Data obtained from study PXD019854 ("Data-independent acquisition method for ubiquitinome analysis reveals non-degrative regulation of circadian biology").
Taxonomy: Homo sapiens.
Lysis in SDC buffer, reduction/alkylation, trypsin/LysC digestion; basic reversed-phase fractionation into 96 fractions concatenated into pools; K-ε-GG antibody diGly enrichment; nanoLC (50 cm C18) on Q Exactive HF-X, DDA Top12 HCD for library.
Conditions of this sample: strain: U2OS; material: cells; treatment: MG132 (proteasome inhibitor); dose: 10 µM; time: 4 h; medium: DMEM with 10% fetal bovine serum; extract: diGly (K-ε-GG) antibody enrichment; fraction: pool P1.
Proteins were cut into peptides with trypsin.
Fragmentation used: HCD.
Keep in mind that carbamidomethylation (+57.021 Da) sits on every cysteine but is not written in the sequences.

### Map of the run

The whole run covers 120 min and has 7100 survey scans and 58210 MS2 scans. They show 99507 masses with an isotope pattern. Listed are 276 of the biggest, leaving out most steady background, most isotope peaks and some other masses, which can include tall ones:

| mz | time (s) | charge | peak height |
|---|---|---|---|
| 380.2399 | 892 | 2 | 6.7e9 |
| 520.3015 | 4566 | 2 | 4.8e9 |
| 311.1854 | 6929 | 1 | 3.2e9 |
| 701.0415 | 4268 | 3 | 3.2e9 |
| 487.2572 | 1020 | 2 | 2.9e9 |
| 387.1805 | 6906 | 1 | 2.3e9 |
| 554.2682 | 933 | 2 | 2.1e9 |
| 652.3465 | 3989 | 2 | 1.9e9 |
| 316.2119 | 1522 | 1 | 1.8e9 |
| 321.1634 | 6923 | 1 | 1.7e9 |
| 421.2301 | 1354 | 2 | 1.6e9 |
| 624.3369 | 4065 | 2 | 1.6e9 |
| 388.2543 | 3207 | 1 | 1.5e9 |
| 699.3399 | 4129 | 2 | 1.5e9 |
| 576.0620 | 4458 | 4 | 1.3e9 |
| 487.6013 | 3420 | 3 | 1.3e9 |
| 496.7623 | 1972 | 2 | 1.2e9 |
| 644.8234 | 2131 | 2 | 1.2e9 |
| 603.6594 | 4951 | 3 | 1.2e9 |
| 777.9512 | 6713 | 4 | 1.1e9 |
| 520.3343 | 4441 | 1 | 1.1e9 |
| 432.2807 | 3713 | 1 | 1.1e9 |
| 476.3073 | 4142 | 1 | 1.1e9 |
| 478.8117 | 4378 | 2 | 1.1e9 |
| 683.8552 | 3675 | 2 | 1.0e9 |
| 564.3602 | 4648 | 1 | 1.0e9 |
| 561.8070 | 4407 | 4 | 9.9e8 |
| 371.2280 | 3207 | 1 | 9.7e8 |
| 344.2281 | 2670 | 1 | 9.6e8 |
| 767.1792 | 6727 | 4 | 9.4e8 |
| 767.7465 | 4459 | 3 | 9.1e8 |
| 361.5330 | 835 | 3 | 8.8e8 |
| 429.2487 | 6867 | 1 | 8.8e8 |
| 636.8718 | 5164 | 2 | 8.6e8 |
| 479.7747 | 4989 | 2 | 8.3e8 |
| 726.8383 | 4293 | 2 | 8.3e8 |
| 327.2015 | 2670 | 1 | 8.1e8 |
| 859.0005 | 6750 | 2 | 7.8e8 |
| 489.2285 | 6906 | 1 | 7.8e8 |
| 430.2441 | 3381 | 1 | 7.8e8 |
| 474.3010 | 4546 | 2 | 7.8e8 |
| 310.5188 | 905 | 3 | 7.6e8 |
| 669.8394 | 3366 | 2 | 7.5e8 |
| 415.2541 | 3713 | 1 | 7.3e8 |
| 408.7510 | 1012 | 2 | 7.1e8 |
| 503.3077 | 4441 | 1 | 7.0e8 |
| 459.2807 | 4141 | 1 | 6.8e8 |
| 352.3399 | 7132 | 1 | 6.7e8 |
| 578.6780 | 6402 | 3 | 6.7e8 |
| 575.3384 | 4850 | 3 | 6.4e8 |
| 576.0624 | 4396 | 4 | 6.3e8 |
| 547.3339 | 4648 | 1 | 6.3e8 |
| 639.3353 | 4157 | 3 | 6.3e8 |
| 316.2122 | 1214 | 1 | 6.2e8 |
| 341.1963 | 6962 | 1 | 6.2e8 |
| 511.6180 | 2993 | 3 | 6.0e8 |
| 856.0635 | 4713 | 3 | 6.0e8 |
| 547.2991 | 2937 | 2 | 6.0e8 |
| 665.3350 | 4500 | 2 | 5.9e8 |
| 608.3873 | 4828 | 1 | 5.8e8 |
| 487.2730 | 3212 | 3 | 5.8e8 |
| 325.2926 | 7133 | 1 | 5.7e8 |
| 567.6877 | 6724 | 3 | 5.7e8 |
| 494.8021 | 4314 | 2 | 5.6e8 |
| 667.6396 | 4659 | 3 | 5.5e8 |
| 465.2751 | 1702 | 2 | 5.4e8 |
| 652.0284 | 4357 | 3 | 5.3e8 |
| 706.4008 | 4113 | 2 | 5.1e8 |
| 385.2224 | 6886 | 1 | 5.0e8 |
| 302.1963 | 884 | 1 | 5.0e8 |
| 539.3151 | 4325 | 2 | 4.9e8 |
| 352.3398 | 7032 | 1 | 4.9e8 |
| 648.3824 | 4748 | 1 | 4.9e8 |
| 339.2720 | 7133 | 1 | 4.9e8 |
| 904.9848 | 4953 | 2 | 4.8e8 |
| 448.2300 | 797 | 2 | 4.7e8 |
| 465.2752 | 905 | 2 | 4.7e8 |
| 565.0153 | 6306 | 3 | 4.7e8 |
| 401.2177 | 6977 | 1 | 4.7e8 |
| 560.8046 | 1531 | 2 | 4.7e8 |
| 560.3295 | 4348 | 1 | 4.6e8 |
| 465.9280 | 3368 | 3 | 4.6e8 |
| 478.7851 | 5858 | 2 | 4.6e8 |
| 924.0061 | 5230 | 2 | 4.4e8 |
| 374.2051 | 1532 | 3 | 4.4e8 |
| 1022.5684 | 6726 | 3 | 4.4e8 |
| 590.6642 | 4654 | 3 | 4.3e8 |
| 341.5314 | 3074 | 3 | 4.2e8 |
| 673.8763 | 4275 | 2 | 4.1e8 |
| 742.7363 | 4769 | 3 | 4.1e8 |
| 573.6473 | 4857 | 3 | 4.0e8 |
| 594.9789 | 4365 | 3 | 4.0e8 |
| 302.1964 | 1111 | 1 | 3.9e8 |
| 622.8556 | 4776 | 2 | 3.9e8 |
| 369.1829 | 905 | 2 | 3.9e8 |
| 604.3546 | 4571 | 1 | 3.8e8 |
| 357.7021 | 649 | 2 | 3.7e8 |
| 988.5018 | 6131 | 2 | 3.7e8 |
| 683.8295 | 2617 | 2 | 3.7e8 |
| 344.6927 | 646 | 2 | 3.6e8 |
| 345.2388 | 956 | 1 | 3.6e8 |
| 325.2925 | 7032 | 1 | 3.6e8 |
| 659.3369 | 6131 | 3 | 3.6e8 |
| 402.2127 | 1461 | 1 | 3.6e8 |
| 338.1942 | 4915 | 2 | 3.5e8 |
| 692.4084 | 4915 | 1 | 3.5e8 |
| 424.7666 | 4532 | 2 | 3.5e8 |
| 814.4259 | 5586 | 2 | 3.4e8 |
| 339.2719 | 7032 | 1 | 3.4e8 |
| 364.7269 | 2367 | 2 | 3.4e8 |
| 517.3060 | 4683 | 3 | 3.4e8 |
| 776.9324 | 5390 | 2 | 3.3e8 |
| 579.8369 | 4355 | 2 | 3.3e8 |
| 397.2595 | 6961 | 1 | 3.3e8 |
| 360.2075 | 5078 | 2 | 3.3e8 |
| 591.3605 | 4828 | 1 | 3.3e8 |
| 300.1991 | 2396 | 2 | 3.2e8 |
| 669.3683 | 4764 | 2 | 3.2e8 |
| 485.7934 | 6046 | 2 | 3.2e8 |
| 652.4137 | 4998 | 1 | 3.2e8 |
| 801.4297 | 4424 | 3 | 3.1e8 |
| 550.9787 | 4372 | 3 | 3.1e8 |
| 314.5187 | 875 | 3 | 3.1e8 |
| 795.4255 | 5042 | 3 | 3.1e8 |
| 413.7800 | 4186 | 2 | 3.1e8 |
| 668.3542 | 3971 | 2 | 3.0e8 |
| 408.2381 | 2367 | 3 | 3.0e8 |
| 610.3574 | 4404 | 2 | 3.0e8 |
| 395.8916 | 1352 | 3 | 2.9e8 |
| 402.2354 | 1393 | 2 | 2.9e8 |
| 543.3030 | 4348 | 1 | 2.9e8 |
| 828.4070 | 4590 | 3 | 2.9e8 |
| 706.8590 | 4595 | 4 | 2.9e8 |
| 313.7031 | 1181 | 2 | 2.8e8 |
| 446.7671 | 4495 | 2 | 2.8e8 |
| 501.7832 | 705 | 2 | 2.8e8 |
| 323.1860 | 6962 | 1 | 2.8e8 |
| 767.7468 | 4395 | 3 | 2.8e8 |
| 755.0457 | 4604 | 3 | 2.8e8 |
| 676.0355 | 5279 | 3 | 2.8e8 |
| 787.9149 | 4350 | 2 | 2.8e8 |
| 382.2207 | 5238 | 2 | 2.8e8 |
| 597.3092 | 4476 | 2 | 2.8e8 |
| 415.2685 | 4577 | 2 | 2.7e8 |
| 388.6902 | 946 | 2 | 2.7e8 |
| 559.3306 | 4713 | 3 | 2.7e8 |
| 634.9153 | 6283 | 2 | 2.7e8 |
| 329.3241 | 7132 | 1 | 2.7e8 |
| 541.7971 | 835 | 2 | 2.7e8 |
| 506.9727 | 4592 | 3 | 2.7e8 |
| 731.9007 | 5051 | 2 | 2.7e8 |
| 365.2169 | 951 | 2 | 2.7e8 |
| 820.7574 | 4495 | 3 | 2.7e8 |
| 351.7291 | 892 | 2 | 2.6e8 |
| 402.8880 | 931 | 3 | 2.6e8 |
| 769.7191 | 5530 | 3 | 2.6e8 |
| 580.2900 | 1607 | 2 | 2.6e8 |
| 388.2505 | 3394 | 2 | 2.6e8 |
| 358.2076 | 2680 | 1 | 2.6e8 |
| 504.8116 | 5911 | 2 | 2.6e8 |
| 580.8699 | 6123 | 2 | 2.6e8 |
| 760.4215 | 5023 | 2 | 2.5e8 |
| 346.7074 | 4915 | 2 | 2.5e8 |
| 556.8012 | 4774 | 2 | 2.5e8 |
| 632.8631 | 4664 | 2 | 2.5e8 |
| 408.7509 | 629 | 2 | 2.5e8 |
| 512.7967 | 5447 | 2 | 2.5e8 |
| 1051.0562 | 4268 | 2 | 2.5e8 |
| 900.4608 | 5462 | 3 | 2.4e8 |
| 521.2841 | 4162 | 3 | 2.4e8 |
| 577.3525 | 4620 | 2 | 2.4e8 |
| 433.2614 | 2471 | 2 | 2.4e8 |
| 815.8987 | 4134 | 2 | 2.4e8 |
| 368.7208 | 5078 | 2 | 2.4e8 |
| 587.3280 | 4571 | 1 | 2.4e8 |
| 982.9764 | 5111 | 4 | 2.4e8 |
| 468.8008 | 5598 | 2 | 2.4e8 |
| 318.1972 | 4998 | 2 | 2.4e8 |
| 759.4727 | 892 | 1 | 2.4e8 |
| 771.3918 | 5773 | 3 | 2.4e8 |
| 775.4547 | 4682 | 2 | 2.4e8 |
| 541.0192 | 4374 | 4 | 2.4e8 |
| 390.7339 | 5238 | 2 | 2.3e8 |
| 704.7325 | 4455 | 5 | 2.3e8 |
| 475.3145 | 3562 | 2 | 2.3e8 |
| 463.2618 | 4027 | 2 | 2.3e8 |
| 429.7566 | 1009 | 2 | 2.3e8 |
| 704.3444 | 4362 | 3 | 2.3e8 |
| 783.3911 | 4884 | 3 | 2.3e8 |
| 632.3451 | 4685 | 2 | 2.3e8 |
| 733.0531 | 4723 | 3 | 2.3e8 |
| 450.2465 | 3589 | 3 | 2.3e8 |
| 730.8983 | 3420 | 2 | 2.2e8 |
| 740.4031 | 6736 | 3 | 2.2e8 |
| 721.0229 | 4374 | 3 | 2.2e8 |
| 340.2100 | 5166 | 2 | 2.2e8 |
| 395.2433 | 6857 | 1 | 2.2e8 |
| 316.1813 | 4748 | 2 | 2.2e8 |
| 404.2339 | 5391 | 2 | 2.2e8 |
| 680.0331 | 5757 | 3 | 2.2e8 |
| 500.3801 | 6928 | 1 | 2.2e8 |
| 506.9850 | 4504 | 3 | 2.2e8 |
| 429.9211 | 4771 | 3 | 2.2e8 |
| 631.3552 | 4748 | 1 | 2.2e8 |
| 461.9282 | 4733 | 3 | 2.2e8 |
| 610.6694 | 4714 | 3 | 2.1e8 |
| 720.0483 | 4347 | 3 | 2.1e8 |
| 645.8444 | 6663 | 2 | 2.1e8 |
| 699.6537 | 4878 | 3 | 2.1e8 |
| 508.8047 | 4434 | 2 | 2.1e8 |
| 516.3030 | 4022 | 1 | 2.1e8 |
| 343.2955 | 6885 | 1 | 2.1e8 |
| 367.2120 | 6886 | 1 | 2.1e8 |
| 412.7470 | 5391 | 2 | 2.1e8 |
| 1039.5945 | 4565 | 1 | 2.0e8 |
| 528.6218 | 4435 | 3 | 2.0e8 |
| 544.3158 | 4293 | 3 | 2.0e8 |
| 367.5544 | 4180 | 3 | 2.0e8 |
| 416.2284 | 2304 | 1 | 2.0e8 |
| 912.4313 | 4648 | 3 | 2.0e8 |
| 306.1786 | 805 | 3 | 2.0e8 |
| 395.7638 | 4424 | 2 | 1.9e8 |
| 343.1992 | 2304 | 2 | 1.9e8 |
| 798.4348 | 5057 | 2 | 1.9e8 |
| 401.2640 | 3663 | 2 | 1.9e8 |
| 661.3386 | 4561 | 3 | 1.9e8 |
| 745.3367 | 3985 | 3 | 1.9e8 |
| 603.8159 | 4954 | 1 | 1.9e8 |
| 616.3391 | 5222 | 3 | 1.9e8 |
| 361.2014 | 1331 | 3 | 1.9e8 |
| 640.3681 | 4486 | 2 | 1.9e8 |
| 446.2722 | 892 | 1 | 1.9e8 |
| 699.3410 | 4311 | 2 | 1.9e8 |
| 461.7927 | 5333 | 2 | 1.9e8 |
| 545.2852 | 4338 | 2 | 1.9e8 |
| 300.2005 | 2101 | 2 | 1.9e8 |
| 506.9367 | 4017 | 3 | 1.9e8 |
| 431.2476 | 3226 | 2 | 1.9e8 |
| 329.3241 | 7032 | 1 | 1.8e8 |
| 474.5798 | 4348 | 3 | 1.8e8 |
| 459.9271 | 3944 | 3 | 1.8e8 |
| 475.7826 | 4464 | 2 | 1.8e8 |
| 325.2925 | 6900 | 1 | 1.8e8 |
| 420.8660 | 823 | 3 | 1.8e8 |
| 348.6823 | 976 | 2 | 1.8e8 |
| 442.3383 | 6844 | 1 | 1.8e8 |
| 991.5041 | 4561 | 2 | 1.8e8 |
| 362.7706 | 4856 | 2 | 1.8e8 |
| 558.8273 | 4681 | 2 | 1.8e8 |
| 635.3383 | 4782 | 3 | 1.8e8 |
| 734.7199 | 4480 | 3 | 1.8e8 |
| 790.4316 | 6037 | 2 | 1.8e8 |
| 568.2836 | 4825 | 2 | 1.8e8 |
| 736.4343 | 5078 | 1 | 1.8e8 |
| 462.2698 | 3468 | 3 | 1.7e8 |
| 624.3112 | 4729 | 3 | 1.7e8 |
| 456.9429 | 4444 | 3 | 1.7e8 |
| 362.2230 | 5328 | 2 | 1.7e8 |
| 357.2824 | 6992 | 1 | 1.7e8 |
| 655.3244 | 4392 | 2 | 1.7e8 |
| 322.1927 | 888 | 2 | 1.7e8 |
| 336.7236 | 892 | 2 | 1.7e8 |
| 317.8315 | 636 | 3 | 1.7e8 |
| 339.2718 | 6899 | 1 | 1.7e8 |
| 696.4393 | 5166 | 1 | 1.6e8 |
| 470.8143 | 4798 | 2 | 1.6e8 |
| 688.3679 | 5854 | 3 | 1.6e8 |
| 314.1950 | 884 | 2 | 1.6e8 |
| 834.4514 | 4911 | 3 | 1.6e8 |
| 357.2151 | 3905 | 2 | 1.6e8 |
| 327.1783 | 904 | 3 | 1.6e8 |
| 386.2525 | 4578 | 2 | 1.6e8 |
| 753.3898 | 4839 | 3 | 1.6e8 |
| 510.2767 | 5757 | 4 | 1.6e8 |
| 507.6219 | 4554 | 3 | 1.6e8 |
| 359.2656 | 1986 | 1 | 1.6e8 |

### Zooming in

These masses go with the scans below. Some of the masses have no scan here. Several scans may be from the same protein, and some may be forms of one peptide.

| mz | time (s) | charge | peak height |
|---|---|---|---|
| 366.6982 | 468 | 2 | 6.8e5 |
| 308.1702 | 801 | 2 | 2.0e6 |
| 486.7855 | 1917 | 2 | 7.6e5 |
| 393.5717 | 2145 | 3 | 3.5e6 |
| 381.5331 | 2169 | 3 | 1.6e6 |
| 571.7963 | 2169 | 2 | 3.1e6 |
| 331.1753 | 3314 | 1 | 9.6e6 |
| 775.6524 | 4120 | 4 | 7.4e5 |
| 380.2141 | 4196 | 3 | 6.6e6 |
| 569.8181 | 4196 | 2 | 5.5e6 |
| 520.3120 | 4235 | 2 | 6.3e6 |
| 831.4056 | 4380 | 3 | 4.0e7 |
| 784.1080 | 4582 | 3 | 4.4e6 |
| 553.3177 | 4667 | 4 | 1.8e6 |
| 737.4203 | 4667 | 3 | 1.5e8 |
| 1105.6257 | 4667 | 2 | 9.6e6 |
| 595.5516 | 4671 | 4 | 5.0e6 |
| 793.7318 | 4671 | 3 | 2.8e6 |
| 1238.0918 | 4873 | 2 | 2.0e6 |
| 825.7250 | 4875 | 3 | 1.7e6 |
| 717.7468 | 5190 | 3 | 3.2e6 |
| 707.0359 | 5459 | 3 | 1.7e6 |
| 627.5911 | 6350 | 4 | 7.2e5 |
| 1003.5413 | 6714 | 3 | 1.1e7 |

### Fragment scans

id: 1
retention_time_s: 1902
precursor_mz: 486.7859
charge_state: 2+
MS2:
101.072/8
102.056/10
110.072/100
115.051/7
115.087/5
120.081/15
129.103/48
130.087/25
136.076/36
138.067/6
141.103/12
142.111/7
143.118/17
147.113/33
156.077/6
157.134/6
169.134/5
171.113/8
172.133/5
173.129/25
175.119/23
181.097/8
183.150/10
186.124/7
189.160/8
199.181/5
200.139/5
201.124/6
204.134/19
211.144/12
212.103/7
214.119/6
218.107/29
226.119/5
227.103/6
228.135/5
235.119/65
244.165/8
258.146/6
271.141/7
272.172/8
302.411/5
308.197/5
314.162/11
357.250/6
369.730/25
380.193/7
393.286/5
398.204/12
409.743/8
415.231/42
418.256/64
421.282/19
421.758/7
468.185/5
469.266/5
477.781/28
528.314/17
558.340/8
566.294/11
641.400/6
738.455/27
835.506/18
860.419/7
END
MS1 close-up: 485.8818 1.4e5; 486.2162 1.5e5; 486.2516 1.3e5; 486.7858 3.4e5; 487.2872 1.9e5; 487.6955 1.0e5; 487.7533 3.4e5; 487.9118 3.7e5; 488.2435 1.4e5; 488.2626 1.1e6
Peaks accounted for:
147.113,y1
204.134,y2
415.231,y4
528.314,y5
641.400,y6
738.455,y7
369.730,y7(2+)
835.506,y8
418.256,y8(2+)
235.119,b2
558.340,b5
129.103,y1-H2O
130.087,y1-NH3
186.124,y2-H2O
398.204,y4-NH3
409.743,y8-NH3(2+)
314.162,b3-H2O
477.781,prec-H2O(2+)
183.150,int PL-CO
211.144,int PL
212.103,int PN
308.197,int PPL
421.282,int PPLL
110.072,imm. H
Rank 1: HPPLLPNGK
Match confidence: 0.99
Protein: 5-azacytidine-induced protein 2 (AZI2, Q9H6S1)

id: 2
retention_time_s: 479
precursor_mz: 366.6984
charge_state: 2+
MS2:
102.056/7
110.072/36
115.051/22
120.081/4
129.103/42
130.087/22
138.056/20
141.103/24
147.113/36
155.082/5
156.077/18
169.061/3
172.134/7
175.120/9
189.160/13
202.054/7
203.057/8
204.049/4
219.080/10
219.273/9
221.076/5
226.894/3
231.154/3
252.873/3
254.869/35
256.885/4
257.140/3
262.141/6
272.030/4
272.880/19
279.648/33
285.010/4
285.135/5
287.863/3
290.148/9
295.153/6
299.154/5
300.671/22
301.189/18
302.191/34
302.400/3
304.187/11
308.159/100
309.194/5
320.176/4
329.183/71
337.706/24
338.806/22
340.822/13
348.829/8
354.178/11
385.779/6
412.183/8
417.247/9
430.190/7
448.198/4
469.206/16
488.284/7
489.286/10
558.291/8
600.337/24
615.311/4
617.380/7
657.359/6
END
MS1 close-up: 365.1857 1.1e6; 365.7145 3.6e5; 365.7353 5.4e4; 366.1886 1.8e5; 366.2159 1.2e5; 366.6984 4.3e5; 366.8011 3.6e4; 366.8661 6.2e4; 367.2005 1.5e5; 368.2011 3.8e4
Peaks accounted for: no assignments
Rank 1: unidentified

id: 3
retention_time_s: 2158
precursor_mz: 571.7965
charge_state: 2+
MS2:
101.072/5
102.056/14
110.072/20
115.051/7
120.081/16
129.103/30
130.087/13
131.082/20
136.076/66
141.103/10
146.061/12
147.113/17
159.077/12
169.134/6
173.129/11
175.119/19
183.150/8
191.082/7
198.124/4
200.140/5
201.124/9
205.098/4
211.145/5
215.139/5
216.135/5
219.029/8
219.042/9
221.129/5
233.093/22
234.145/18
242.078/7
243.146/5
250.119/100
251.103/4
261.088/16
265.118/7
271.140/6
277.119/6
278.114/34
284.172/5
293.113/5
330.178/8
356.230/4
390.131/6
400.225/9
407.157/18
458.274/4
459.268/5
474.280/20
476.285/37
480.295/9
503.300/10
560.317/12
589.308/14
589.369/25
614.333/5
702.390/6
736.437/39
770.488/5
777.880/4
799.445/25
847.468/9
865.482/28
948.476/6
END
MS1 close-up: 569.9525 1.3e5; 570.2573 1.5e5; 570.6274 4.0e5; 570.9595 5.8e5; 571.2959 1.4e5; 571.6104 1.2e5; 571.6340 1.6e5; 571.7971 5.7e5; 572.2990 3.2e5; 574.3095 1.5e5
Peaks accounted for:
147.113,y1
234.145,y2
476.285,y3
589.369,y4
736.437,y5
865.482,y6
278.114,b2
407.157,b3
129.103,y1-H2O
130.087,y1-NH3
216.135,y2-H2O
458.274,y3-H2O
847.468,y6-H2O
261.088,b2-NH3
390.131,b3-NH3
250.119,a2
265.118,int YE-CO
277.119,int EF
293.113,int YE
330.178,int K[GG]S
356.230,int LK[GG]
503.300,int FLK[GG]
102.056,imm. E
120.081,imm. F
136.076,imm. Y
Rank 1: NYEFLK[GG]SK
Match confidence: 0.99
Protein: Sorting nexin-14 (SNX14, Q9Y5W7)

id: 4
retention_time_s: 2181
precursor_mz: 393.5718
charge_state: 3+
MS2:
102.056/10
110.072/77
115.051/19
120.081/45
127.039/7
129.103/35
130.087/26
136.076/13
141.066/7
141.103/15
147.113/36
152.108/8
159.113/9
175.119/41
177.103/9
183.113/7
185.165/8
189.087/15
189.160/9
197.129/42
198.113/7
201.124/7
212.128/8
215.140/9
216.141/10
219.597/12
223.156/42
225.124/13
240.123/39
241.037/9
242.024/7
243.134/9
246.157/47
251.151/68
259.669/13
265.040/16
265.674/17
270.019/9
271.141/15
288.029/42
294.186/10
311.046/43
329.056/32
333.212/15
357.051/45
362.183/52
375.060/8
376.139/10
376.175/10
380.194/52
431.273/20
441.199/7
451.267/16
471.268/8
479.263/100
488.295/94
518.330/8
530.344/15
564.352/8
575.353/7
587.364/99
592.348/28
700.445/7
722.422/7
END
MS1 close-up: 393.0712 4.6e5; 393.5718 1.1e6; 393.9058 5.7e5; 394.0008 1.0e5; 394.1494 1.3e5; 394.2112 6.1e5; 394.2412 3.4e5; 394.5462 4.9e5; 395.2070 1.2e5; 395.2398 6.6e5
Peaks accounted for:
175.119,y1
246.157,y2
488.295,y3
587.364,y4
294.186,y4(2+)
700.445,y5
251.151,b2
380.194,b3
479.263,b4
592.348,b5
471.268,y3-NH3
362.183,b3-H2O
223.156,a2
451.267,a4
564.352,a5
215.140,int IE-CO
225.124,int IE-H2O
243.134,int IE
102.056,imm. E
110.072,imm. H
Rank 1: HIEVIVK[GG]AR
Match confidence: 0.99
Protein: Sorting nexin-14 (SNX14, Q9Y5W7)

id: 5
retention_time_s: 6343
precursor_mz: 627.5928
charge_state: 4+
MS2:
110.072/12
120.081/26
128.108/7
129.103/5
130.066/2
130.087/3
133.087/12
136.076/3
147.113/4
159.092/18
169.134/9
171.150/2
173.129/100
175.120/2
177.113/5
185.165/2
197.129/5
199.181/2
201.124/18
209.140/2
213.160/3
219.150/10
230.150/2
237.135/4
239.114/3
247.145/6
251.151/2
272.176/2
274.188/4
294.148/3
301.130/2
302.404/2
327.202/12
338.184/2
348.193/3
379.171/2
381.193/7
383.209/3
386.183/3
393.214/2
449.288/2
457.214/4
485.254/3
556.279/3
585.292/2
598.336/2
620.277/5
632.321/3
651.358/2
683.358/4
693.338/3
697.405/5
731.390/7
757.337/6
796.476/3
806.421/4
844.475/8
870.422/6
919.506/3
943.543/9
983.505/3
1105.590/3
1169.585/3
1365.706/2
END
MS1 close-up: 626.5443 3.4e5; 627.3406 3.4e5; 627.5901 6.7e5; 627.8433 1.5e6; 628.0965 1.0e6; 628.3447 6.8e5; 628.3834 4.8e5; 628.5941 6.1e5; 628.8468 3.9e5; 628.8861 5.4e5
Peaks accounted for: no assignments
Rank 1: no reliable match
Several fragments fit a peptide of similar m/z: SIFVFTHVLVPVWIIHYYM[Oxidation]K/4 at m/z 627.84, with y1 147.113, b2 201.124, y2 294.148, b3 348.193, y3 457.214, y4 620.277, y5 757.337, y6 870.422, y7 983.505, y8 1169.585, y10 1365.706

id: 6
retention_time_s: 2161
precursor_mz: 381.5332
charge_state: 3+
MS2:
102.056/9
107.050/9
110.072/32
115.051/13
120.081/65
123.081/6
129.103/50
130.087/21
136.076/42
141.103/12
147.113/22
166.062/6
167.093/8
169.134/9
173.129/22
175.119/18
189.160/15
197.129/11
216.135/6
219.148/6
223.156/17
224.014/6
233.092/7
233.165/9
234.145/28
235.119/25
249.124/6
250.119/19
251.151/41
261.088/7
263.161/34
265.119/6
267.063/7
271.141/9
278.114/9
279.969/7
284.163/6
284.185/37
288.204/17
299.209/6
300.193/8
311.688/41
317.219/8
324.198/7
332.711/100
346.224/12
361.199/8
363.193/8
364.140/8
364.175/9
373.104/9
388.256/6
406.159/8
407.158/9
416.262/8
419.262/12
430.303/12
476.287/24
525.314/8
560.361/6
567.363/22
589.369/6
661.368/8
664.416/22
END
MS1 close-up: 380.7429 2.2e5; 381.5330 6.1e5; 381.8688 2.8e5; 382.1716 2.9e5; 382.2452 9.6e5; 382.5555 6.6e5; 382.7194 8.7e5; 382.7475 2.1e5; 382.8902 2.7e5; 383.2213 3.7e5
Same neutral mass as scan 3, at another charge and at about the same time. Shared peaks include scan 3's b2, b3, y1, y2, y3 and y4.
Peaks accounted for:
147.113,y1
234.145,y2
476.287,y3
589.369,y4
278.114,b2
407.158,b3
129.103,y1-H2O
130.087,y1-NH3
216.135,y2-H2O
261.088,b2-NH3
250.119,a2
102.056,imm. E
120.081,imm. F
136.076,imm. Y
Rank 1: NYEFLK[GG]SK
Match confidence: 0.99
Protein: Sorting nexin-14 (SNX14, Q9Y5W7)

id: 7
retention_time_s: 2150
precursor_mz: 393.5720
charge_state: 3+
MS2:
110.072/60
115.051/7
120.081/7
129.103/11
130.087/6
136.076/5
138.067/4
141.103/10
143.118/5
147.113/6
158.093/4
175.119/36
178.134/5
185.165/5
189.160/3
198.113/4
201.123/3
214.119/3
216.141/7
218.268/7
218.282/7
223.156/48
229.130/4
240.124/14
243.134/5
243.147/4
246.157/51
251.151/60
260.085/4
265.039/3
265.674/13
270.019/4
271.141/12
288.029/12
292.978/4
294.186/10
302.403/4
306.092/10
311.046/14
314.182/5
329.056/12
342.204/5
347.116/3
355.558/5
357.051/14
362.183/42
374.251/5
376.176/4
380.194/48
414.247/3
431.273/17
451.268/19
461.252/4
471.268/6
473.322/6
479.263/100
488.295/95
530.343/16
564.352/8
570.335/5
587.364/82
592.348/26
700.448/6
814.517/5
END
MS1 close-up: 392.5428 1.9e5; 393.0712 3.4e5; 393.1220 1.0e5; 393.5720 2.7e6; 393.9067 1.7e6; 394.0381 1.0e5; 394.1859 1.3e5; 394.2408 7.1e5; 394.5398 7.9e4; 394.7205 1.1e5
The same precursor as scan 4. Shared peaks include scan 4's b4, b5, y1, y2, y3, y4, y4(2+) and y5.
Peaks accounted for:
175.119,y1
246.157,y2
488.295,y3
587.364,y4
294.186,y4(2+)
700.448,y5
251.151,b2
380.194,b3
479.263,b4
592.348,b5
158.093,y1-NH3
229.130,y2-NH3
471.268,y3-NH3
570.335,y4-NH3
362.183,b3-H2O
461.252,b4-H2O
223.156,a2
451.268,a4
564.352,a5
243.134,int IE
314.182,int K[GG]A
342.204,int IEV
110.072,imm. H
Rank 1: HIEVIVK[GG]AR
Match confidence: 0.99
Protein: Sorting nexin-14 (SNX14, Q9Y5W7)

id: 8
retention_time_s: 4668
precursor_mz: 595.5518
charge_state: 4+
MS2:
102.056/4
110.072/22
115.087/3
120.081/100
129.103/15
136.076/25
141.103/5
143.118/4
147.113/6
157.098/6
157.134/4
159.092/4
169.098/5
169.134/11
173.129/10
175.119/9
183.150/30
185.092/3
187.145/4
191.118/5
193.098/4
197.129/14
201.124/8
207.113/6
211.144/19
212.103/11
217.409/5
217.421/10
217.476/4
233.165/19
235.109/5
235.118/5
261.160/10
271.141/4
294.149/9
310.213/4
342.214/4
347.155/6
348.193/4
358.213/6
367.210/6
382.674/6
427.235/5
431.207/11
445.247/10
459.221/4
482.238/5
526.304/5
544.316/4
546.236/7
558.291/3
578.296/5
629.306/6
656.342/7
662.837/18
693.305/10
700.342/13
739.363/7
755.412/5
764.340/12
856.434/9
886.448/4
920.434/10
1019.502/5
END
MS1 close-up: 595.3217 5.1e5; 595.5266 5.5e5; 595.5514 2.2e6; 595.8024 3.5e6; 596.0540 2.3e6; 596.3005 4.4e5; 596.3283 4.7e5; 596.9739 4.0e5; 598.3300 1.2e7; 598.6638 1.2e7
Peaks accounted for:
147.113,y1
294.149,y2
431.207,y3
546.236,y4
693.305,y5
347.155,y5(2+)
764.340,y6
382.674,y6(2+)
920.434,y8
1019.502,y9
739.363,y12(2+)
197.129,b2
310.213,b3
544.316,b5
755.412,b7
129.103,y1-H2O
367.210,y3-CH4SO
482.238,y4-CH4SO
629.306,y5-CH4SO
700.342,y6-CH4SO
856.434,y8-CH4SO
526.304,b5-H2O
169.134,a2
157.098,int VG
183.150,int PL-CO
185.092,int SP
207.113,int FS-CO
211.144,int PL
212.103,int PN
233.165,int LF-CO
235.109,int FS
261.160,int LF
342.214,int K[GG]V
348.193,int LFS
358.213,int PLF
445.247,int PLFS
459.221,int SEK[GG]
558.291,int SEK[GG]V
656.342,int PLFSPN
102.056,imm. E
110.072,imm. H
120.081,imm. F
Rank 1: VPLFSPNFSEK[GG]VGVAFDHM[Oxidation]K
Match confidence: 0.99
Protein: Zinc phosphodiesterase ELAC protein 2 (ELAC2, Q9BQ52)

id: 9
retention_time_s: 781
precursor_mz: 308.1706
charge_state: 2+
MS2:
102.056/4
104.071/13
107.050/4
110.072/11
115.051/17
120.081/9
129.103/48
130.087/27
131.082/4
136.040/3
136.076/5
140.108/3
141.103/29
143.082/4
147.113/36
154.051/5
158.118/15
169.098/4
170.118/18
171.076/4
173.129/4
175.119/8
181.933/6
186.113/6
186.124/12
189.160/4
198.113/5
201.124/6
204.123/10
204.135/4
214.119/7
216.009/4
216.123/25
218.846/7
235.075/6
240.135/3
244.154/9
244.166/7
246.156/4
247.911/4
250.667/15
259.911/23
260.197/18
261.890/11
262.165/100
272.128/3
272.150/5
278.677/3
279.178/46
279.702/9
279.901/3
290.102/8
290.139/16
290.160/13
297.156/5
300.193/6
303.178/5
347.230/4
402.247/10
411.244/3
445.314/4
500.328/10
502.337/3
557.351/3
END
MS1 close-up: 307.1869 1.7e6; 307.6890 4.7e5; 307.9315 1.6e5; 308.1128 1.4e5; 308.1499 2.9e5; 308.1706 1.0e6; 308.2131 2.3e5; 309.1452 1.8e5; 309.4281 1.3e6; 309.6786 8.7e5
Peaks accounted for: no assignments
Rank 1: no reliable match

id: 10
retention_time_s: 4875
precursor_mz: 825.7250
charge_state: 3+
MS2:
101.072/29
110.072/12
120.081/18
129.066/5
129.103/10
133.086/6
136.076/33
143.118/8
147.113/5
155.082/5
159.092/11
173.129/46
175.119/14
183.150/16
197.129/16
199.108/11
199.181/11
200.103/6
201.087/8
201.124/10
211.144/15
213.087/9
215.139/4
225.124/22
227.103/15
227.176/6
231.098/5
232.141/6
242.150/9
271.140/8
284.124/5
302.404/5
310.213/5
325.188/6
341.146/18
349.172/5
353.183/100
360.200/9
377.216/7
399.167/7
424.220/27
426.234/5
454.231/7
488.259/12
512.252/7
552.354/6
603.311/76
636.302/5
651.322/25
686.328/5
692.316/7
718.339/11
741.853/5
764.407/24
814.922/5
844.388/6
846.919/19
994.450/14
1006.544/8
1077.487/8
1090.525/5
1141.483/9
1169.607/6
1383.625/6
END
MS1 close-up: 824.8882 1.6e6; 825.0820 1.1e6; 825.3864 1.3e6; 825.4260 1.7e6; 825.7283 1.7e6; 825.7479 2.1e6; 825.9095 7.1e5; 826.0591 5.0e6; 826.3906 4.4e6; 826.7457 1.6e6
Peaks accounted for:
175.119,y1
377.216,y3
603.311,y5
718.339,y6
994.450,y8
1141.483,y9
1383.625,y10
692.316,y10(2+)
741.853,y11(2+)
846.919,y13(2+)
225.124,b2
353.183,b3
424.220,b4
1077.487,y9-CH4SO
814.922,y13-CH4SO(2+)
636.302,b6-H2O
197.129,a2
325.188,a3
183.150,int PI-CO
199.108,int EP-CO
200.103,int QA
201.087,int AE
211.144,int PI
213.087,int DP
227.103,int EP
231.098,int ET
242.150,int LQ
310.213,int PIV
552.354,int PIVK[GG]
101.072,imm. Q
120.081,imm. F
Rank 1: [Gln->pyro-Glu]-QLQAETEPIVK[GG]M[Oxidation]FEDPETTR
Match confidence: 0.90
Protein: Eukaryotic translation initiation factor 3 subunit E (EIF3E, P60228)

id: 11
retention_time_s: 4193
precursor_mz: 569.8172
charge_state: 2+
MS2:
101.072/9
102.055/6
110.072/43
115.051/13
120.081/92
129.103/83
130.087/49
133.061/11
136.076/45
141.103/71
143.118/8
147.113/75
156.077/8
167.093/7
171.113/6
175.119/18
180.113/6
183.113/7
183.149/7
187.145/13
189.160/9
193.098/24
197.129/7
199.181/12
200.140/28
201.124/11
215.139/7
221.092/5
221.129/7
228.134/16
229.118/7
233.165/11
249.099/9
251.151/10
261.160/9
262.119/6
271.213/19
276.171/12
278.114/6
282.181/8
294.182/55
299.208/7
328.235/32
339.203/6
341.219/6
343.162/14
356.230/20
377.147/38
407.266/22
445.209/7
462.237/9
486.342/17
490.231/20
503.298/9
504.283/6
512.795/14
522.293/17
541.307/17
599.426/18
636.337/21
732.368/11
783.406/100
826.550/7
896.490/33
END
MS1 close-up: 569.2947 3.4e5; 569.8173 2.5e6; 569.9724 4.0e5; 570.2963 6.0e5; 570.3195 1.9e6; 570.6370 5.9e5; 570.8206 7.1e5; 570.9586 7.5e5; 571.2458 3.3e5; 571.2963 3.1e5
Peaks accounted for:
147.113,y1
294.182,y2
407.266,y3
522.293,y4
636.337,y5
783.406,y6
896.490,y7
356.230,b2
503.298,b3
732.368,b5
129.103,y1-H2O
130.087,y1-NH3
276.171,y2-H2O
504.283,y4-H2O
339.203,b2-NH3
328.235,a2
201.124,int DL-CO
229.118,int DL
233.165,int LF-CO
261.160,int LF
262.119,int FN
343.162,int NDL
377.147,int FND
490.231,int LFND
120.081,imm. F
Rank 1: K[GG]LFNDLFK
Match confidence: 0.99
Protein: Sorting nexin-14 (SNX14, Q9Y5W7)

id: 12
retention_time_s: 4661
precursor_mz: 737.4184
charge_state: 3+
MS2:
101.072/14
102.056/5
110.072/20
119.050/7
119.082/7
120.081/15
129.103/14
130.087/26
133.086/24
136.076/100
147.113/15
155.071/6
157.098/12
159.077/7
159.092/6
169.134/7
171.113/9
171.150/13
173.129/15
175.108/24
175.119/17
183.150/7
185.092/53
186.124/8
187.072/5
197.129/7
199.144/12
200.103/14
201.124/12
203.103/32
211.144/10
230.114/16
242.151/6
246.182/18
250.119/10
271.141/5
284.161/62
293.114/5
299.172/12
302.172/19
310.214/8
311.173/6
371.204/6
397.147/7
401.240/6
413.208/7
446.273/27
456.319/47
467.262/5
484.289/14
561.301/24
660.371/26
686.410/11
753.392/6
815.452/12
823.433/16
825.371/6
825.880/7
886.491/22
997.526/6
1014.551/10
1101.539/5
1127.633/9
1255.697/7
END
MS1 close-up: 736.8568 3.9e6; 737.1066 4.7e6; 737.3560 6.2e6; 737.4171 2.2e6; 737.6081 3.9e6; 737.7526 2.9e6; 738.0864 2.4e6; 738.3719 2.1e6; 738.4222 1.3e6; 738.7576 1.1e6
Peaks accounted for:
147.113,y1
246.182,y2
456.319,y4
686.410,y6
815.452,y7
886.491,y8
1014.551,y9
1127.633,y10
1255.697,y11
203.103,b2
302.172,b3
401.240,b4
129.103,y1-H2O
130.087,y1-NH3
997.526,y9-NH3
185.092,b2-H2O
284.161,b3-H2O
175.108,a2
299.172,int VAQ
310.214,int PIV
484.289,int QLK[GG]
101.072,imm. Q
102.056,imm. E
Rank 1: TTVVAQLK[GG]QLQAETEPIVK
Match confidence: 0.99
Protein: Eukaryotic translation initiation factor 3 subunit E (EIF3E, P60228)

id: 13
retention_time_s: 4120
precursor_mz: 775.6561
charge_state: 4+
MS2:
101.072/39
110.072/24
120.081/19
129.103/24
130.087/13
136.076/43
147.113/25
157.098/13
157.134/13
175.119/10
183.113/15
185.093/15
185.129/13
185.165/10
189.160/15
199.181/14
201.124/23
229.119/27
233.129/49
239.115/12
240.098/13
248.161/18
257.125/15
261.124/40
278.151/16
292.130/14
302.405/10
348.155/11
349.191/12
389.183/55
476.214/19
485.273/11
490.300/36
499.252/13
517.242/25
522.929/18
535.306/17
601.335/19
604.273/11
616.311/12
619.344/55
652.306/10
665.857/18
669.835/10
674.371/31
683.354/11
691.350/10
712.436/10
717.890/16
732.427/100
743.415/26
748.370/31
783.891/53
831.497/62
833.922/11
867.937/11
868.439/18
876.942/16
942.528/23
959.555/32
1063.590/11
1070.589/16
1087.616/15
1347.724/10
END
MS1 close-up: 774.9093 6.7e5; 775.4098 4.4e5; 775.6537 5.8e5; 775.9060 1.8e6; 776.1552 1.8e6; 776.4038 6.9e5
Peaks accounted for:
147.113,y1
248.161,y2
490.300,y3
619.344,y4
732.427,y5
831.497,y6
959.555,y7
1087.616,y8
1347.724,y10
674.371,y10(2+)
717.890,y11(2+)
229.119,b2
1063.590,b9
691.350,b12(2+)
748.370,b13(2+)
499.252,b13(3+)
783.891,b14(2+)
522.929,b14(3+)
876.942,b16(2+)
129.103,y1-H2O
130.087,y1-NH3
601.335,y4-H2O
942.528,y7-NH3
1070.589,y8-NH3
535.306,y8-H2O(2+)
665.857,y10-NH3(2+)
867.937,b16-H2O(2+)
201.124,a2
157.098,int SP-CO
185.093,int SP
233.129,int PY-CO
257.125,int QQ
261.124,int PY
292.130,int YQ
348.155,int SPY
389.183,int PYQ
476.214,int SPYQ
485.273,int IEK[GG]
517.242,int PYQQ
616.311,int PYQQV
101.072,imm. Q
110.072,imm. H
136.076,imm. Y
868.439,b16-H2O(2+) iso1
Rank 1: IDSK[GG]LGHVVM[Oxidation]GNNAVSPYQQVIEK[GG]TK
Match confidence: 0.65
Protein: Eukaryotic translation initiation factor 3 subunit E (EIF3E, P60228), if the peptide is right

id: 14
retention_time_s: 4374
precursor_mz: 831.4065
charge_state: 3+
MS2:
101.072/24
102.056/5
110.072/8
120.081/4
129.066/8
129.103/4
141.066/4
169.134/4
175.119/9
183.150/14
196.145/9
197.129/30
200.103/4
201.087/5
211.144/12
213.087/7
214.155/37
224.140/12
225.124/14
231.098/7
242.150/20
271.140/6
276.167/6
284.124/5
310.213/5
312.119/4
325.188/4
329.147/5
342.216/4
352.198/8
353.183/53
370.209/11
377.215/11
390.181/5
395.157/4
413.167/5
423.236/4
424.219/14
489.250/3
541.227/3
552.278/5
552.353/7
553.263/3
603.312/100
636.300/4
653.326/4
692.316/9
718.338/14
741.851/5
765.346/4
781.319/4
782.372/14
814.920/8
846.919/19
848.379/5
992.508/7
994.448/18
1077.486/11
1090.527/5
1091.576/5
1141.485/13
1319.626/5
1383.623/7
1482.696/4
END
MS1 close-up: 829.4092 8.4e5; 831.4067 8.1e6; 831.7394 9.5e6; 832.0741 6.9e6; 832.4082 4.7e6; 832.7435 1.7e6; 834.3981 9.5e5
Compared with scan 10, the neutral mass is about 17.04 Da heavier. Recurring here: that scan's y5, y6, y8, y9, y10, y10(2+), y11(2+) and y13(2+).
Peaks accounted for:
175.119,y1
276.167,y2
377.215,y3
603.312,y5
718.338,y6
994.448,y8
1141.485,y9
1383.623,y10
692.316,y10(2+)
1482.696,y11
741.851,y11(2+)
846.919,y13(2+)
242.150,b2
370.209,b3
1077.486,y9-CH4SO
1319.626,y10-CH4SO
814.920,y13-CH4SO(2+)
224.140,b2-H2O
225.124,b2-NH3
352.198,b3-H2O
353.183,b3-NH3
423.236,b4-H2O
424.219,b4-NH3
552.278,b5-H2O
553.263,b5-NH3
653.326,b6-H2O
782.372,b7-H2O
992.508,b9-H2O
1091.576,b10-H2O
101.072,a1
214.155,a2
342.216,a3
183.150,int PI-CO
200.103,int QA
201.087,int AE
211.144,int PI
213.087,int DP
231.098,int ET
310.213,int PIV
329.147,int QAE
390.181,int K[GG]M[Oxidation]
489.250,int VK[GG]M[Oxidation]
552.353,int PIVK[GG]
102.056,imm. E
120.081,imm. F
Rank 1: QLQAETEPIVK[GG]M[Oxidation]FEDPETTR
Match confidence: 0.99
Protein: Eukaryotic translation initiation factor 3 subunit E (EIF3E, P60228)

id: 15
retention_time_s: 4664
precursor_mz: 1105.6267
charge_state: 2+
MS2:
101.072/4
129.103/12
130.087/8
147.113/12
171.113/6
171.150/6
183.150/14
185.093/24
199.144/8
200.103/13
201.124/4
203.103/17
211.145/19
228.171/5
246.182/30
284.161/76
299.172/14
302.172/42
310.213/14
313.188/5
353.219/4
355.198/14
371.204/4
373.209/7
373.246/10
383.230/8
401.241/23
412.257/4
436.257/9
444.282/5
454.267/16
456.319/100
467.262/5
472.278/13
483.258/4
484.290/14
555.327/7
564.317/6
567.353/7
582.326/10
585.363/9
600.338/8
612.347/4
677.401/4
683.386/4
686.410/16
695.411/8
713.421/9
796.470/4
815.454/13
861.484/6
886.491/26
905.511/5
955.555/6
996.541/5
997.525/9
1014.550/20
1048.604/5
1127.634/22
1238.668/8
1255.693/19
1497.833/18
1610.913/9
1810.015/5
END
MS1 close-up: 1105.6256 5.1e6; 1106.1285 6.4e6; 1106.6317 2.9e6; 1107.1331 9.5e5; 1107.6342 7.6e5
The same neutral mass as scan 12, in a different charge state and at about the same time. The peaks in common include that scan's y2, y4, y6, y7, y8, y9, y10 and y11.
Peaks accounted for:
147.113,y1
246.182,y2
456.319,y4
585.363,y5
686.410,y6
815.454,y7
886.491,y8
1014.550,y9
1127.634,y10
564.317,y10(2+)
1255.693,y11
1497.833,y12
1610.913,y13
1810.015,y15
905.511,y15(2+)
203.103,b2
302.172,b3
401.241,b4
472.278,b5
600.338,b6
713.421,b7
955.555,b8
129.103,y1-H2O
130.087,y1-NH3
228.171,y2-H2O
567.353,y5-H2O
996.541,y9-H2O
997.525,y9-NH3
1238.668,y11-NH3
861.484,y14-NH3(2+)
185.093,b2-H2O
284.161,b3-H2O
383.230,b4-H2O
454.267,b5-H2O
582.326,b6-H2O
695.411,b7-H2O
373.246,a4
444.282,a5
171.113,int VA
171.150,int VV-CO
183.150,int PI-CO
199.144,int VV
200.103,int AQ
201.124,int TV
211.145,int PI
299.172,int VAQ
310.213,int PIV
313.188,int AQL
371.204,int K[GG]Q
412.257,int VAQL
484.290,int QLK[GG]
555.327,int AQLK[GG]
612.347,int QLK[GG]Q
101.072,imm. Q
Rank 1: TTVVAQLK[GG]QLQAETEPIVK
Match confidence: 0.99
Protein: Eukaryotic translation initiation factor 3 subunit E (EIF3E, P60228)

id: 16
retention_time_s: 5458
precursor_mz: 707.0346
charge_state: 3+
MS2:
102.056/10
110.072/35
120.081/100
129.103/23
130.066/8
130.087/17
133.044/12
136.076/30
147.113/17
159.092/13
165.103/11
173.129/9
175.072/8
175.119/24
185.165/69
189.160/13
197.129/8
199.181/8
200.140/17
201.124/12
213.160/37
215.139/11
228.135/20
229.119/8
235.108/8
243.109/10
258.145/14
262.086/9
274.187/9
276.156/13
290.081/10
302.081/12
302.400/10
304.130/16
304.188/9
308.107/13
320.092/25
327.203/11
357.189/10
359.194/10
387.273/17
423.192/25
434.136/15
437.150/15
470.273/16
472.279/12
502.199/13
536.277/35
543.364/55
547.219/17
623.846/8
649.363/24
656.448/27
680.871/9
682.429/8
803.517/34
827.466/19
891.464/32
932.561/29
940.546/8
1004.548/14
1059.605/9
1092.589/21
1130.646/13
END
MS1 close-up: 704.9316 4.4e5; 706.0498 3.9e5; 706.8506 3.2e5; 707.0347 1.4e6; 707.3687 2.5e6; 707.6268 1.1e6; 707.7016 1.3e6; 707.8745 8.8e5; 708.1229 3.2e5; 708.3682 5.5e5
Peaks accounted for:
147.113,y1
276.156,y2
423.192,y3
536.277,y4
649.363,y5
891.464,y7
1004.548,y8
623.846,y9(2+)
680.871,y10(2+)
320.092,b3
434.136,b4
547.219,b5
129.103,y1-H2O
130.087,y1-NH3
258.145,y2-H2O
359.194,y3-CH4SO
472.279,y4-CH4SO
827.466,y7-CH4SO
940.546,y8-CH4SO
302.081,b3-H2O
327.203,int NIV
470.273,int LNK[GG]
102.056,imm. E
Rank 1: DGM[Oxidation]NIVLNK[GG]INQILM[Oxidation]EK
Match confidence: 0.99
Protein: Integrator complex subunit 3 (INTS3, Q68E01)

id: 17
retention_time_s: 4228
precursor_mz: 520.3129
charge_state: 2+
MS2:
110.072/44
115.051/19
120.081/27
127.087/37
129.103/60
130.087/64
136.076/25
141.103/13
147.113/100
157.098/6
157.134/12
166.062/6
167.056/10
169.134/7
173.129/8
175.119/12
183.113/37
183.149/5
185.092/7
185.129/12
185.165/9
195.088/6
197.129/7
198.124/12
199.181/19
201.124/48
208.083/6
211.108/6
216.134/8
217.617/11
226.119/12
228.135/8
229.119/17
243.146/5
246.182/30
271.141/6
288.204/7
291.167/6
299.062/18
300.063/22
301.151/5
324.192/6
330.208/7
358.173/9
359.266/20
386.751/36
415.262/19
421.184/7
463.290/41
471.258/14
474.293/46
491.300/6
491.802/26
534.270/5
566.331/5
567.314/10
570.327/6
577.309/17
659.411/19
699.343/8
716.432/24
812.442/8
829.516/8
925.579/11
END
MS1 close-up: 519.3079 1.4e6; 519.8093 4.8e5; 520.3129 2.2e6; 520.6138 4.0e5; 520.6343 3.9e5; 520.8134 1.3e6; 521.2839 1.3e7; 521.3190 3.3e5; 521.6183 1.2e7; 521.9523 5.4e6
Peaks accounted for:
147.113,y1
246.182,y2
359.266,y3
474.293,y4
716.432,y5
829.516,y6
415.262,y6(2+)
211.108,b2
324.192,b3
566.331,b4
129.103,y1-H2O
130.087,y1-NH3
183.113,a2
471.258,int LK[GG]D
570.327,int VLK[GG]D
Rank 1: [Gln->pyro-Glu]-QVLK[GG]DLVK
Match confidence: 0.99
Protein: Eukaryotic translation initiation factor 3 subunit E (EIF3E, P60228)

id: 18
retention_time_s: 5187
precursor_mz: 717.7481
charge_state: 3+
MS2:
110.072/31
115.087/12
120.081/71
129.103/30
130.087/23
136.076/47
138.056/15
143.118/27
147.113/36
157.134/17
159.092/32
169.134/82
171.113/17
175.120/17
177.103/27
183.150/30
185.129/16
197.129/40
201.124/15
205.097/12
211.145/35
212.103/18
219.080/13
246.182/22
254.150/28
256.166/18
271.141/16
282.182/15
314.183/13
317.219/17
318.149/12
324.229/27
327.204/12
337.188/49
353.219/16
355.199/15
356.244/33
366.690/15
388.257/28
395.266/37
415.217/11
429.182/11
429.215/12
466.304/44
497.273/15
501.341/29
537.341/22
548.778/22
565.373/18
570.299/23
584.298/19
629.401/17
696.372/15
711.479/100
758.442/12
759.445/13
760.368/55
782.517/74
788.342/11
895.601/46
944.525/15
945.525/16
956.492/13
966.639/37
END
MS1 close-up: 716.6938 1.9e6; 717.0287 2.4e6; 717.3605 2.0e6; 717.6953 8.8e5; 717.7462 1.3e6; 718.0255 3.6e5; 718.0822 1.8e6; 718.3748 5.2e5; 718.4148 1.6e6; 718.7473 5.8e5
Peaks accounted for:
147.113,y1
246.182,y2
317.219,y3
388.257,y4
501.341,y5
711.479,y7
356.244,y7(2+)
782.517,y8
895.601,y9
966.639,y10
314.183,b2
760.368,b6
429.215,b7(2+)
956.492,b8
129.103,y1-H2O
130.087,y1-NH3
696.372,b6-CH4SO
548.778,b10-H2O(2+)
584.298,b11-H2O(2+)
944.525,b19-H2O(2+)
254.150,int PVG
256.166,int AAI
282.182,int IAP
318.149,int M[Oxidation]GL
324.229,int PII
327.204,int AAIA
353.219,int AIAP
355.199,int PVGT
395.266,int IAPI
466.304,int PIIAA
497.273,int PVGTAA
565.373,int PIIAAV
Rank 1: AK[GG]EM[Oxidation]GLPVGTAAIAPIIAAVK
Match confidence: 0.99
Protein: Zinc phosphodiesterase ELAC protein 2 (ELAC2, Q9BQ52)

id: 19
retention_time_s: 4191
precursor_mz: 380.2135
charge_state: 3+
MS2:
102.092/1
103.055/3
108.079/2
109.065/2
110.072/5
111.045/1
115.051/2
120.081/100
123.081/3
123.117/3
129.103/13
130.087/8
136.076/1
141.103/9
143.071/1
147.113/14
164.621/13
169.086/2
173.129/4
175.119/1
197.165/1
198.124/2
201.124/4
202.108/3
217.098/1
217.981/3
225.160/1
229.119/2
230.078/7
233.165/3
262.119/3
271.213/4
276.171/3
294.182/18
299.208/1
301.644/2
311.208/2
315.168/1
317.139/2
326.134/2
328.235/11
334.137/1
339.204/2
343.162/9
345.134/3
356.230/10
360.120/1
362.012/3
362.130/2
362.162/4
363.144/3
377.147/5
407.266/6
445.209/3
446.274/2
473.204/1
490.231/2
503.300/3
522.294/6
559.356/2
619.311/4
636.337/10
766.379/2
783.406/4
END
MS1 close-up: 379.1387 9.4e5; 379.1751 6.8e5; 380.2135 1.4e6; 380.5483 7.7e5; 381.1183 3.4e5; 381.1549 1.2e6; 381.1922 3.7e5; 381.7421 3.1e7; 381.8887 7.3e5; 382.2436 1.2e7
Same neutral mass as scan 11, in a different charge state and at about the same time. The peaks in common include scan 11's b2, b3, y1, y2, y3, y4, y5 and y6.
Peaks accounted for:
147.113,y1
294.182,y2
407.266,y3
522.294,y4
636.337,y5
783.406,y6
356.230,b2
503.300,b3
129.103,y1-H2O
130.087,y1-NH3
276.171,y2-H2O
619.311,y5-NH3
766.379,y6-NH3
339.204,b2-NH3
328.235,a2
201.124,int DL-CO
229.119,int DL
230.078,int ND
262.119,int FN
343.162,int NDL
377.147,int FND
490.231,int LFND
120.081,imm. F
Rank 1: K[GG]LFNDLFK
Match confidence: 0.99
Protein: Sorting nexin-14 (SNX14, Q9Y5W7)

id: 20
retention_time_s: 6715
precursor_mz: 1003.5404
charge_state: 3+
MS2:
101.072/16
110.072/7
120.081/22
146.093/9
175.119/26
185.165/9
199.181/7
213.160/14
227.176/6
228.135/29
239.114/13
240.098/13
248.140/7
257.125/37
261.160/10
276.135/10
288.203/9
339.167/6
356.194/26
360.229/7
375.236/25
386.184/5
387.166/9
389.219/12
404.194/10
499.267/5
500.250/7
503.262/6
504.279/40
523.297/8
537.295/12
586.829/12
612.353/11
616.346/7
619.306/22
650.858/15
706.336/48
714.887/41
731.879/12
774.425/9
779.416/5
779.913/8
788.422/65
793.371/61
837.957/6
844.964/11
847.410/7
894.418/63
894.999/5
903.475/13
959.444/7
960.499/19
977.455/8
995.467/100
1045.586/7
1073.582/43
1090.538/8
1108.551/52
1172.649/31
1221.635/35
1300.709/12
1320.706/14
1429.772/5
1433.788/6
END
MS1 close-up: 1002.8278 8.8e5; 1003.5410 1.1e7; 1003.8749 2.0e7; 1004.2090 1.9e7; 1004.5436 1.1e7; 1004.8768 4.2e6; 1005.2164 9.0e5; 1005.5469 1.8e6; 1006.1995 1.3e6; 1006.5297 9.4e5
Peaks accounted for:
175.119,y1
288.203,y2
375.236,y3
504.279,y4
619.306,y5
706.336,y6
793.371,y7
894.418,y8
995.467,y9
1108.551,y10
1221.635,y11
1320.706,y12
1433.788,y13
227.176,b2
612.353,b5
903.475,b7
960.499,b8
1073.582,b9
537.295,b9(2+)
1172.649,b10
586.829,b10(2+)
1300.709,b11
650.858,b11(2+)
714.887,b12(2+)
788.422,b13(2+)
844.964,b14(2+)
977.455,y9-H2O
1090.538,y10-H2O
779.416,b13-H2O(2+)
779.913,b13-NH3(2+)
199.181,a2
1045.586,a9
185.165,int IV-CO
213.160,int IV
228.135,int VQ
239.114,int TH
248.140,int QF-CO
257.125,int QQ
261.160,int FL
276.135,int QF
356.194,int VQQ
360.229,int FLV
386.184,int THF
389.219,int QFL
404.194,int QQF
499.267,int LTHF
503.262,int VQQF
101.072,imm. Q
110.072,imm. H
120.081,imm. F
Rank 1: ILTHFYQGIVQQFLVLLTTSSDESLR
Match confidence: 0.99
Protein: Gamma-tubulin complex component 3 (TUBGCP3, Q96CW5)

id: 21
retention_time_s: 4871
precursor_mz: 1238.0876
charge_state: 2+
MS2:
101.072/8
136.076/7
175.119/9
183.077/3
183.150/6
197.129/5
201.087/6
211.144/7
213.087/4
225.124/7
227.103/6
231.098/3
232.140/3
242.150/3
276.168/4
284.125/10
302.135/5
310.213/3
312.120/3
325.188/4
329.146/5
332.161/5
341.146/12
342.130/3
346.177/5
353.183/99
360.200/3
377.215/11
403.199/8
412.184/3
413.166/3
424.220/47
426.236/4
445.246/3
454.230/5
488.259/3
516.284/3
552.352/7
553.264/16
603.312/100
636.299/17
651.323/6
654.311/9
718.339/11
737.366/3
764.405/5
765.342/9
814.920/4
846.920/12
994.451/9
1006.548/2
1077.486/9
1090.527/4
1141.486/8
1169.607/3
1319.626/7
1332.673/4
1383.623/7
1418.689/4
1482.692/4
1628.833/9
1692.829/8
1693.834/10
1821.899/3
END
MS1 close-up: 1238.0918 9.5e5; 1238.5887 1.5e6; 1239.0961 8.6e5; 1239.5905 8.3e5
Same neutral mass as scan 10, at another charge and at about the same time. Recurring here: scan 10's y1, y3, y5, y6, y8, y9, y10 and y13(2+).
Peaks accounted for:
175.119,y1
276.168,y2
377.215,y3
603.312,y5
718.339,y6
994.451,y8
1141.486,y9
1383.623,y10
1482.692,y11
1692.829,y13
846.920,y13(2+)
225.124,b2
353.183,b3
424.220,b4
553.264,b5
654.311,b6
1077.486,y9-CH4SO
1319.626,y10-CH4SO
1418.689,y11-CH4SO
1628.833,y13-CH4SO
814.920,y13-CH4SO(2+)
636.299,b6-H2O
765.342,b7-H2O
197.129,a2
325.188,a3
183.077,int AE-H2O
183.150,int PI-CO
201.087,int AE
211.144,int PI
213.087,int DP
227.103,int EP
231.098,int ET
242.150,int LQ
284.125,int AET-H2O
302.135,int AET
310.213,int PIV
329.146,int QAE
342.130,int EDP
552.352,int PIVK[GG]
101.072,imm. Q
1693.834,y13 iso1
Rank 1: [Gln->pyro-Glu]-QLQAETEPIVK[GG]M[Oxidation]FEDPETTR
Match confidence: 0.99
Protein: Eukaryotic translation initiation factor 3 subunit E (EIF3E, P60228)

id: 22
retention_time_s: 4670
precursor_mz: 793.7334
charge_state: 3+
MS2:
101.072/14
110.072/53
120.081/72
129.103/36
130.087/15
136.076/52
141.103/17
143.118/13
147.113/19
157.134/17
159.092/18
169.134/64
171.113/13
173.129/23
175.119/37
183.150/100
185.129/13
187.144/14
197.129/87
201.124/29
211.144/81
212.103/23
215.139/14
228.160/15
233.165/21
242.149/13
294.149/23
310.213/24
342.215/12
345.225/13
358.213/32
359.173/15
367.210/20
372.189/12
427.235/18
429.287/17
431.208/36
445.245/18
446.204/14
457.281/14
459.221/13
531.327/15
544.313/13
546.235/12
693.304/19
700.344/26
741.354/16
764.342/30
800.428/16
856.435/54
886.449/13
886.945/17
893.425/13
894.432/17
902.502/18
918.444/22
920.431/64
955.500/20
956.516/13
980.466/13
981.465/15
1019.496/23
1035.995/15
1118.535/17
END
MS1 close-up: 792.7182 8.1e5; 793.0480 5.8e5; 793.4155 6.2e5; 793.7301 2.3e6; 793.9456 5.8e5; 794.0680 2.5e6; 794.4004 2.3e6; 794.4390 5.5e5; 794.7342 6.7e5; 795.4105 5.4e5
The same neutral mass as scan 8, in a different charge state and at about the same time. Shared peaks include that scan's y1, y2, y3, y4, y5, y6, y8 and y9.
Peaks accounted for:
147.113,y1
294.149,y2
431.208,y3
546.235,y4
693.304,y5
764.342,y6
920.431,y8
1019.496,y9
918.444,y15(2+)
197.129,b2
310.213,b3
457.281,b4
544.313,b5
129.103,y1-H2O
130.087,y1-NH3
367.210,y3-CH4SO
700.344,y6-CH4SO
856.435,y8-CH4SO
955.500,y9-CH4SO
886.449,y15-CH4SO(2+)
169.134,a2
429.287,a4
358.213,int PLF
359.173,int PNF
445.245,int PLFS
446.204,int FSPN
459.221,int SEK[GG]
110.072,imm. H
120.081,imm. F
886.945,y15-CH4SO(2+) iso1
Rank 1: VPLFSPNFSEK[GG]VGVAFDHM[Oxidation]K
Match confidence: 0.99
Protein: Zinc phosphodiesterase ELAC protein 2 (ELAC2, Q9BQ52)

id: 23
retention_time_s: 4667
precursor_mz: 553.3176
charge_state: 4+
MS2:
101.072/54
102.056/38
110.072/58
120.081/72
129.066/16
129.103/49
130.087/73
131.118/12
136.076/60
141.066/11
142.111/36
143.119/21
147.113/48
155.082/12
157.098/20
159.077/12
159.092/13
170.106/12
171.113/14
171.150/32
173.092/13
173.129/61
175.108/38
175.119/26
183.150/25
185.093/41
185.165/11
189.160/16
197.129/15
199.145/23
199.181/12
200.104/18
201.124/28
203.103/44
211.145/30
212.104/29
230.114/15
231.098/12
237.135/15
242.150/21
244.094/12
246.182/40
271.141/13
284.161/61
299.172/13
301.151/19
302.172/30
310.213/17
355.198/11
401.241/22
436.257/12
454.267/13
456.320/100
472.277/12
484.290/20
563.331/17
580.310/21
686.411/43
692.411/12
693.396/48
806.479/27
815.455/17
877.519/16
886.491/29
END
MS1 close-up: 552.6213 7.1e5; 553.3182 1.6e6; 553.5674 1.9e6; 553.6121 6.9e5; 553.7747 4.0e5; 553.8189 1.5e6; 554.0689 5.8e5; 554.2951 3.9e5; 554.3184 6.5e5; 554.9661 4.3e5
Same neutral mass as scan 15, at another charge and at about the same time. The peaks in common include that scan's b4, b5, y1, y2, y4, y6, y7 and y8.
Peaks accounted for:
147.113,y1
246.182,y2
456.320,y4
686.411,y6
815.455,y7
886.491,y8
203.103,b2
302.172,b3
401.241,b4
472.277,b5
129.103,y1-H2O
130.087,y1-NH3
185.093,b2-H2O
284.161,b3-H2O
454.267,b5-H2O
175.108,a2
299.172,int VAQ
310.213,int PIV
484.290,int QLK[GG]
101.072,imm. Q
102.056,imm. E
Rank 1: TTVVAQLK[GG]QLQAETEPIVK
Match confidence: 0.99
Protein: Eukaryotic translation initiation factor 3 subunit E (EIF3E, P60228)

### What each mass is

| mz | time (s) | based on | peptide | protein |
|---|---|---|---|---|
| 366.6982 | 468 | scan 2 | not assigned | - |
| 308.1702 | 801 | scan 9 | not assigned | - |
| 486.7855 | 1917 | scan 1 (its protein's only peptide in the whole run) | HPPLLPNGK | AZI2 (rests on one peptide) |
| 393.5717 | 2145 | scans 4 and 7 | HIEVIVK[GG]AR | SNX14 |
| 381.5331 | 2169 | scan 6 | NYEFLK[GG]SK | SNX14 |
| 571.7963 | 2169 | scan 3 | NYEFLK[GG]SK | SNX14 |
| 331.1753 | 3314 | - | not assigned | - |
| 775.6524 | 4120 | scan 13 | IDSK[GG]LGHVVM[Oxidation]GNNAVSPYQQVIEK[GG]TK (uncertain) | EIF3E, if the peptide is right |
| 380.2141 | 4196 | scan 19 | K[GG]LFNDLFK | SNX14 |
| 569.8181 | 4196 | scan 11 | K[GG]LFNDLFK | SNX14 |
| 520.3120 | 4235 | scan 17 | [Gln->pyro-Glu]-QVLK[GG]DLVK | EIF3E |
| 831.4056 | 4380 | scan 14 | QLQAETEPIVK[GG]M[Oxidation]FEDPETTR | EIF3E |
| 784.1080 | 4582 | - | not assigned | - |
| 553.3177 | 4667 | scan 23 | TTVVAQLK[GG]QLQAETEPIVK | EIF3E |
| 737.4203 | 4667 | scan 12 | TTVVAQLK[GG]QLQAETEPIVK | EIF3E |
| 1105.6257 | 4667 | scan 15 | TTVVAQLK[GG]QLQAETEPIVK | EIF3E |
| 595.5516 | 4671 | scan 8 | VPLFSPNFSEK[GG]VGVAFDHM[Oxidation]K | ELAC2 |
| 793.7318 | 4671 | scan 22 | VPLFSPNFSEK[GG]VGVAFDHM[Oxidation]K | ELAC2 |
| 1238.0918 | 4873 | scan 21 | [Gln->pyro-Glu]-QLQAETEPIVK[GG]M[Oxidation]FEDPETTR | EIF3E |
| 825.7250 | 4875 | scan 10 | [Gln->pyro-Glu]-QLQAETEPIVK[GG]M[Oxidation]FEDPETTR | EIF3E |
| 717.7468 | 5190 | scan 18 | AK[GG]EM[Oxidation]GLPVGTAAIAPIIAAVK | ELAC2 |
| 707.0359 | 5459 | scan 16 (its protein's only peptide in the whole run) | DGM[Oxidation]NIVLNK[GG]INQILM[Oxidation]EK | INTS3 (rests on one peptide) |
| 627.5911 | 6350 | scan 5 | not assigned | - |
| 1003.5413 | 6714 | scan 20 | ILTHFYQGIVQQFLVLLTTSSDESLR | TUBGCP3 |

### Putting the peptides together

- Scans 3, 4, 6, 7, 11 and 19: 3 peptides of Sorting nexin-14 (SNX14, Q9Y5W7). These scans cover residues 201-209, 649-656 and 756-763 of its 946 residues.
- Scans 8, 18 and 22: 2 peptides of Zinc phosphodiesterase ELAC protein 2 (ELAC2, Q9BQ52). These scans cover residues 259-279 and 732-751 of its 826 residues.
- Scans 10, 12, 14, 15, 17, 21 and 23: 3 peptides of Eukaryotic translation initiation factor 3 subunit E (EIF3E, P60228). These scans cover residues 75-102 and 272-279 of its 445 residues. Scan 13 may belong here too.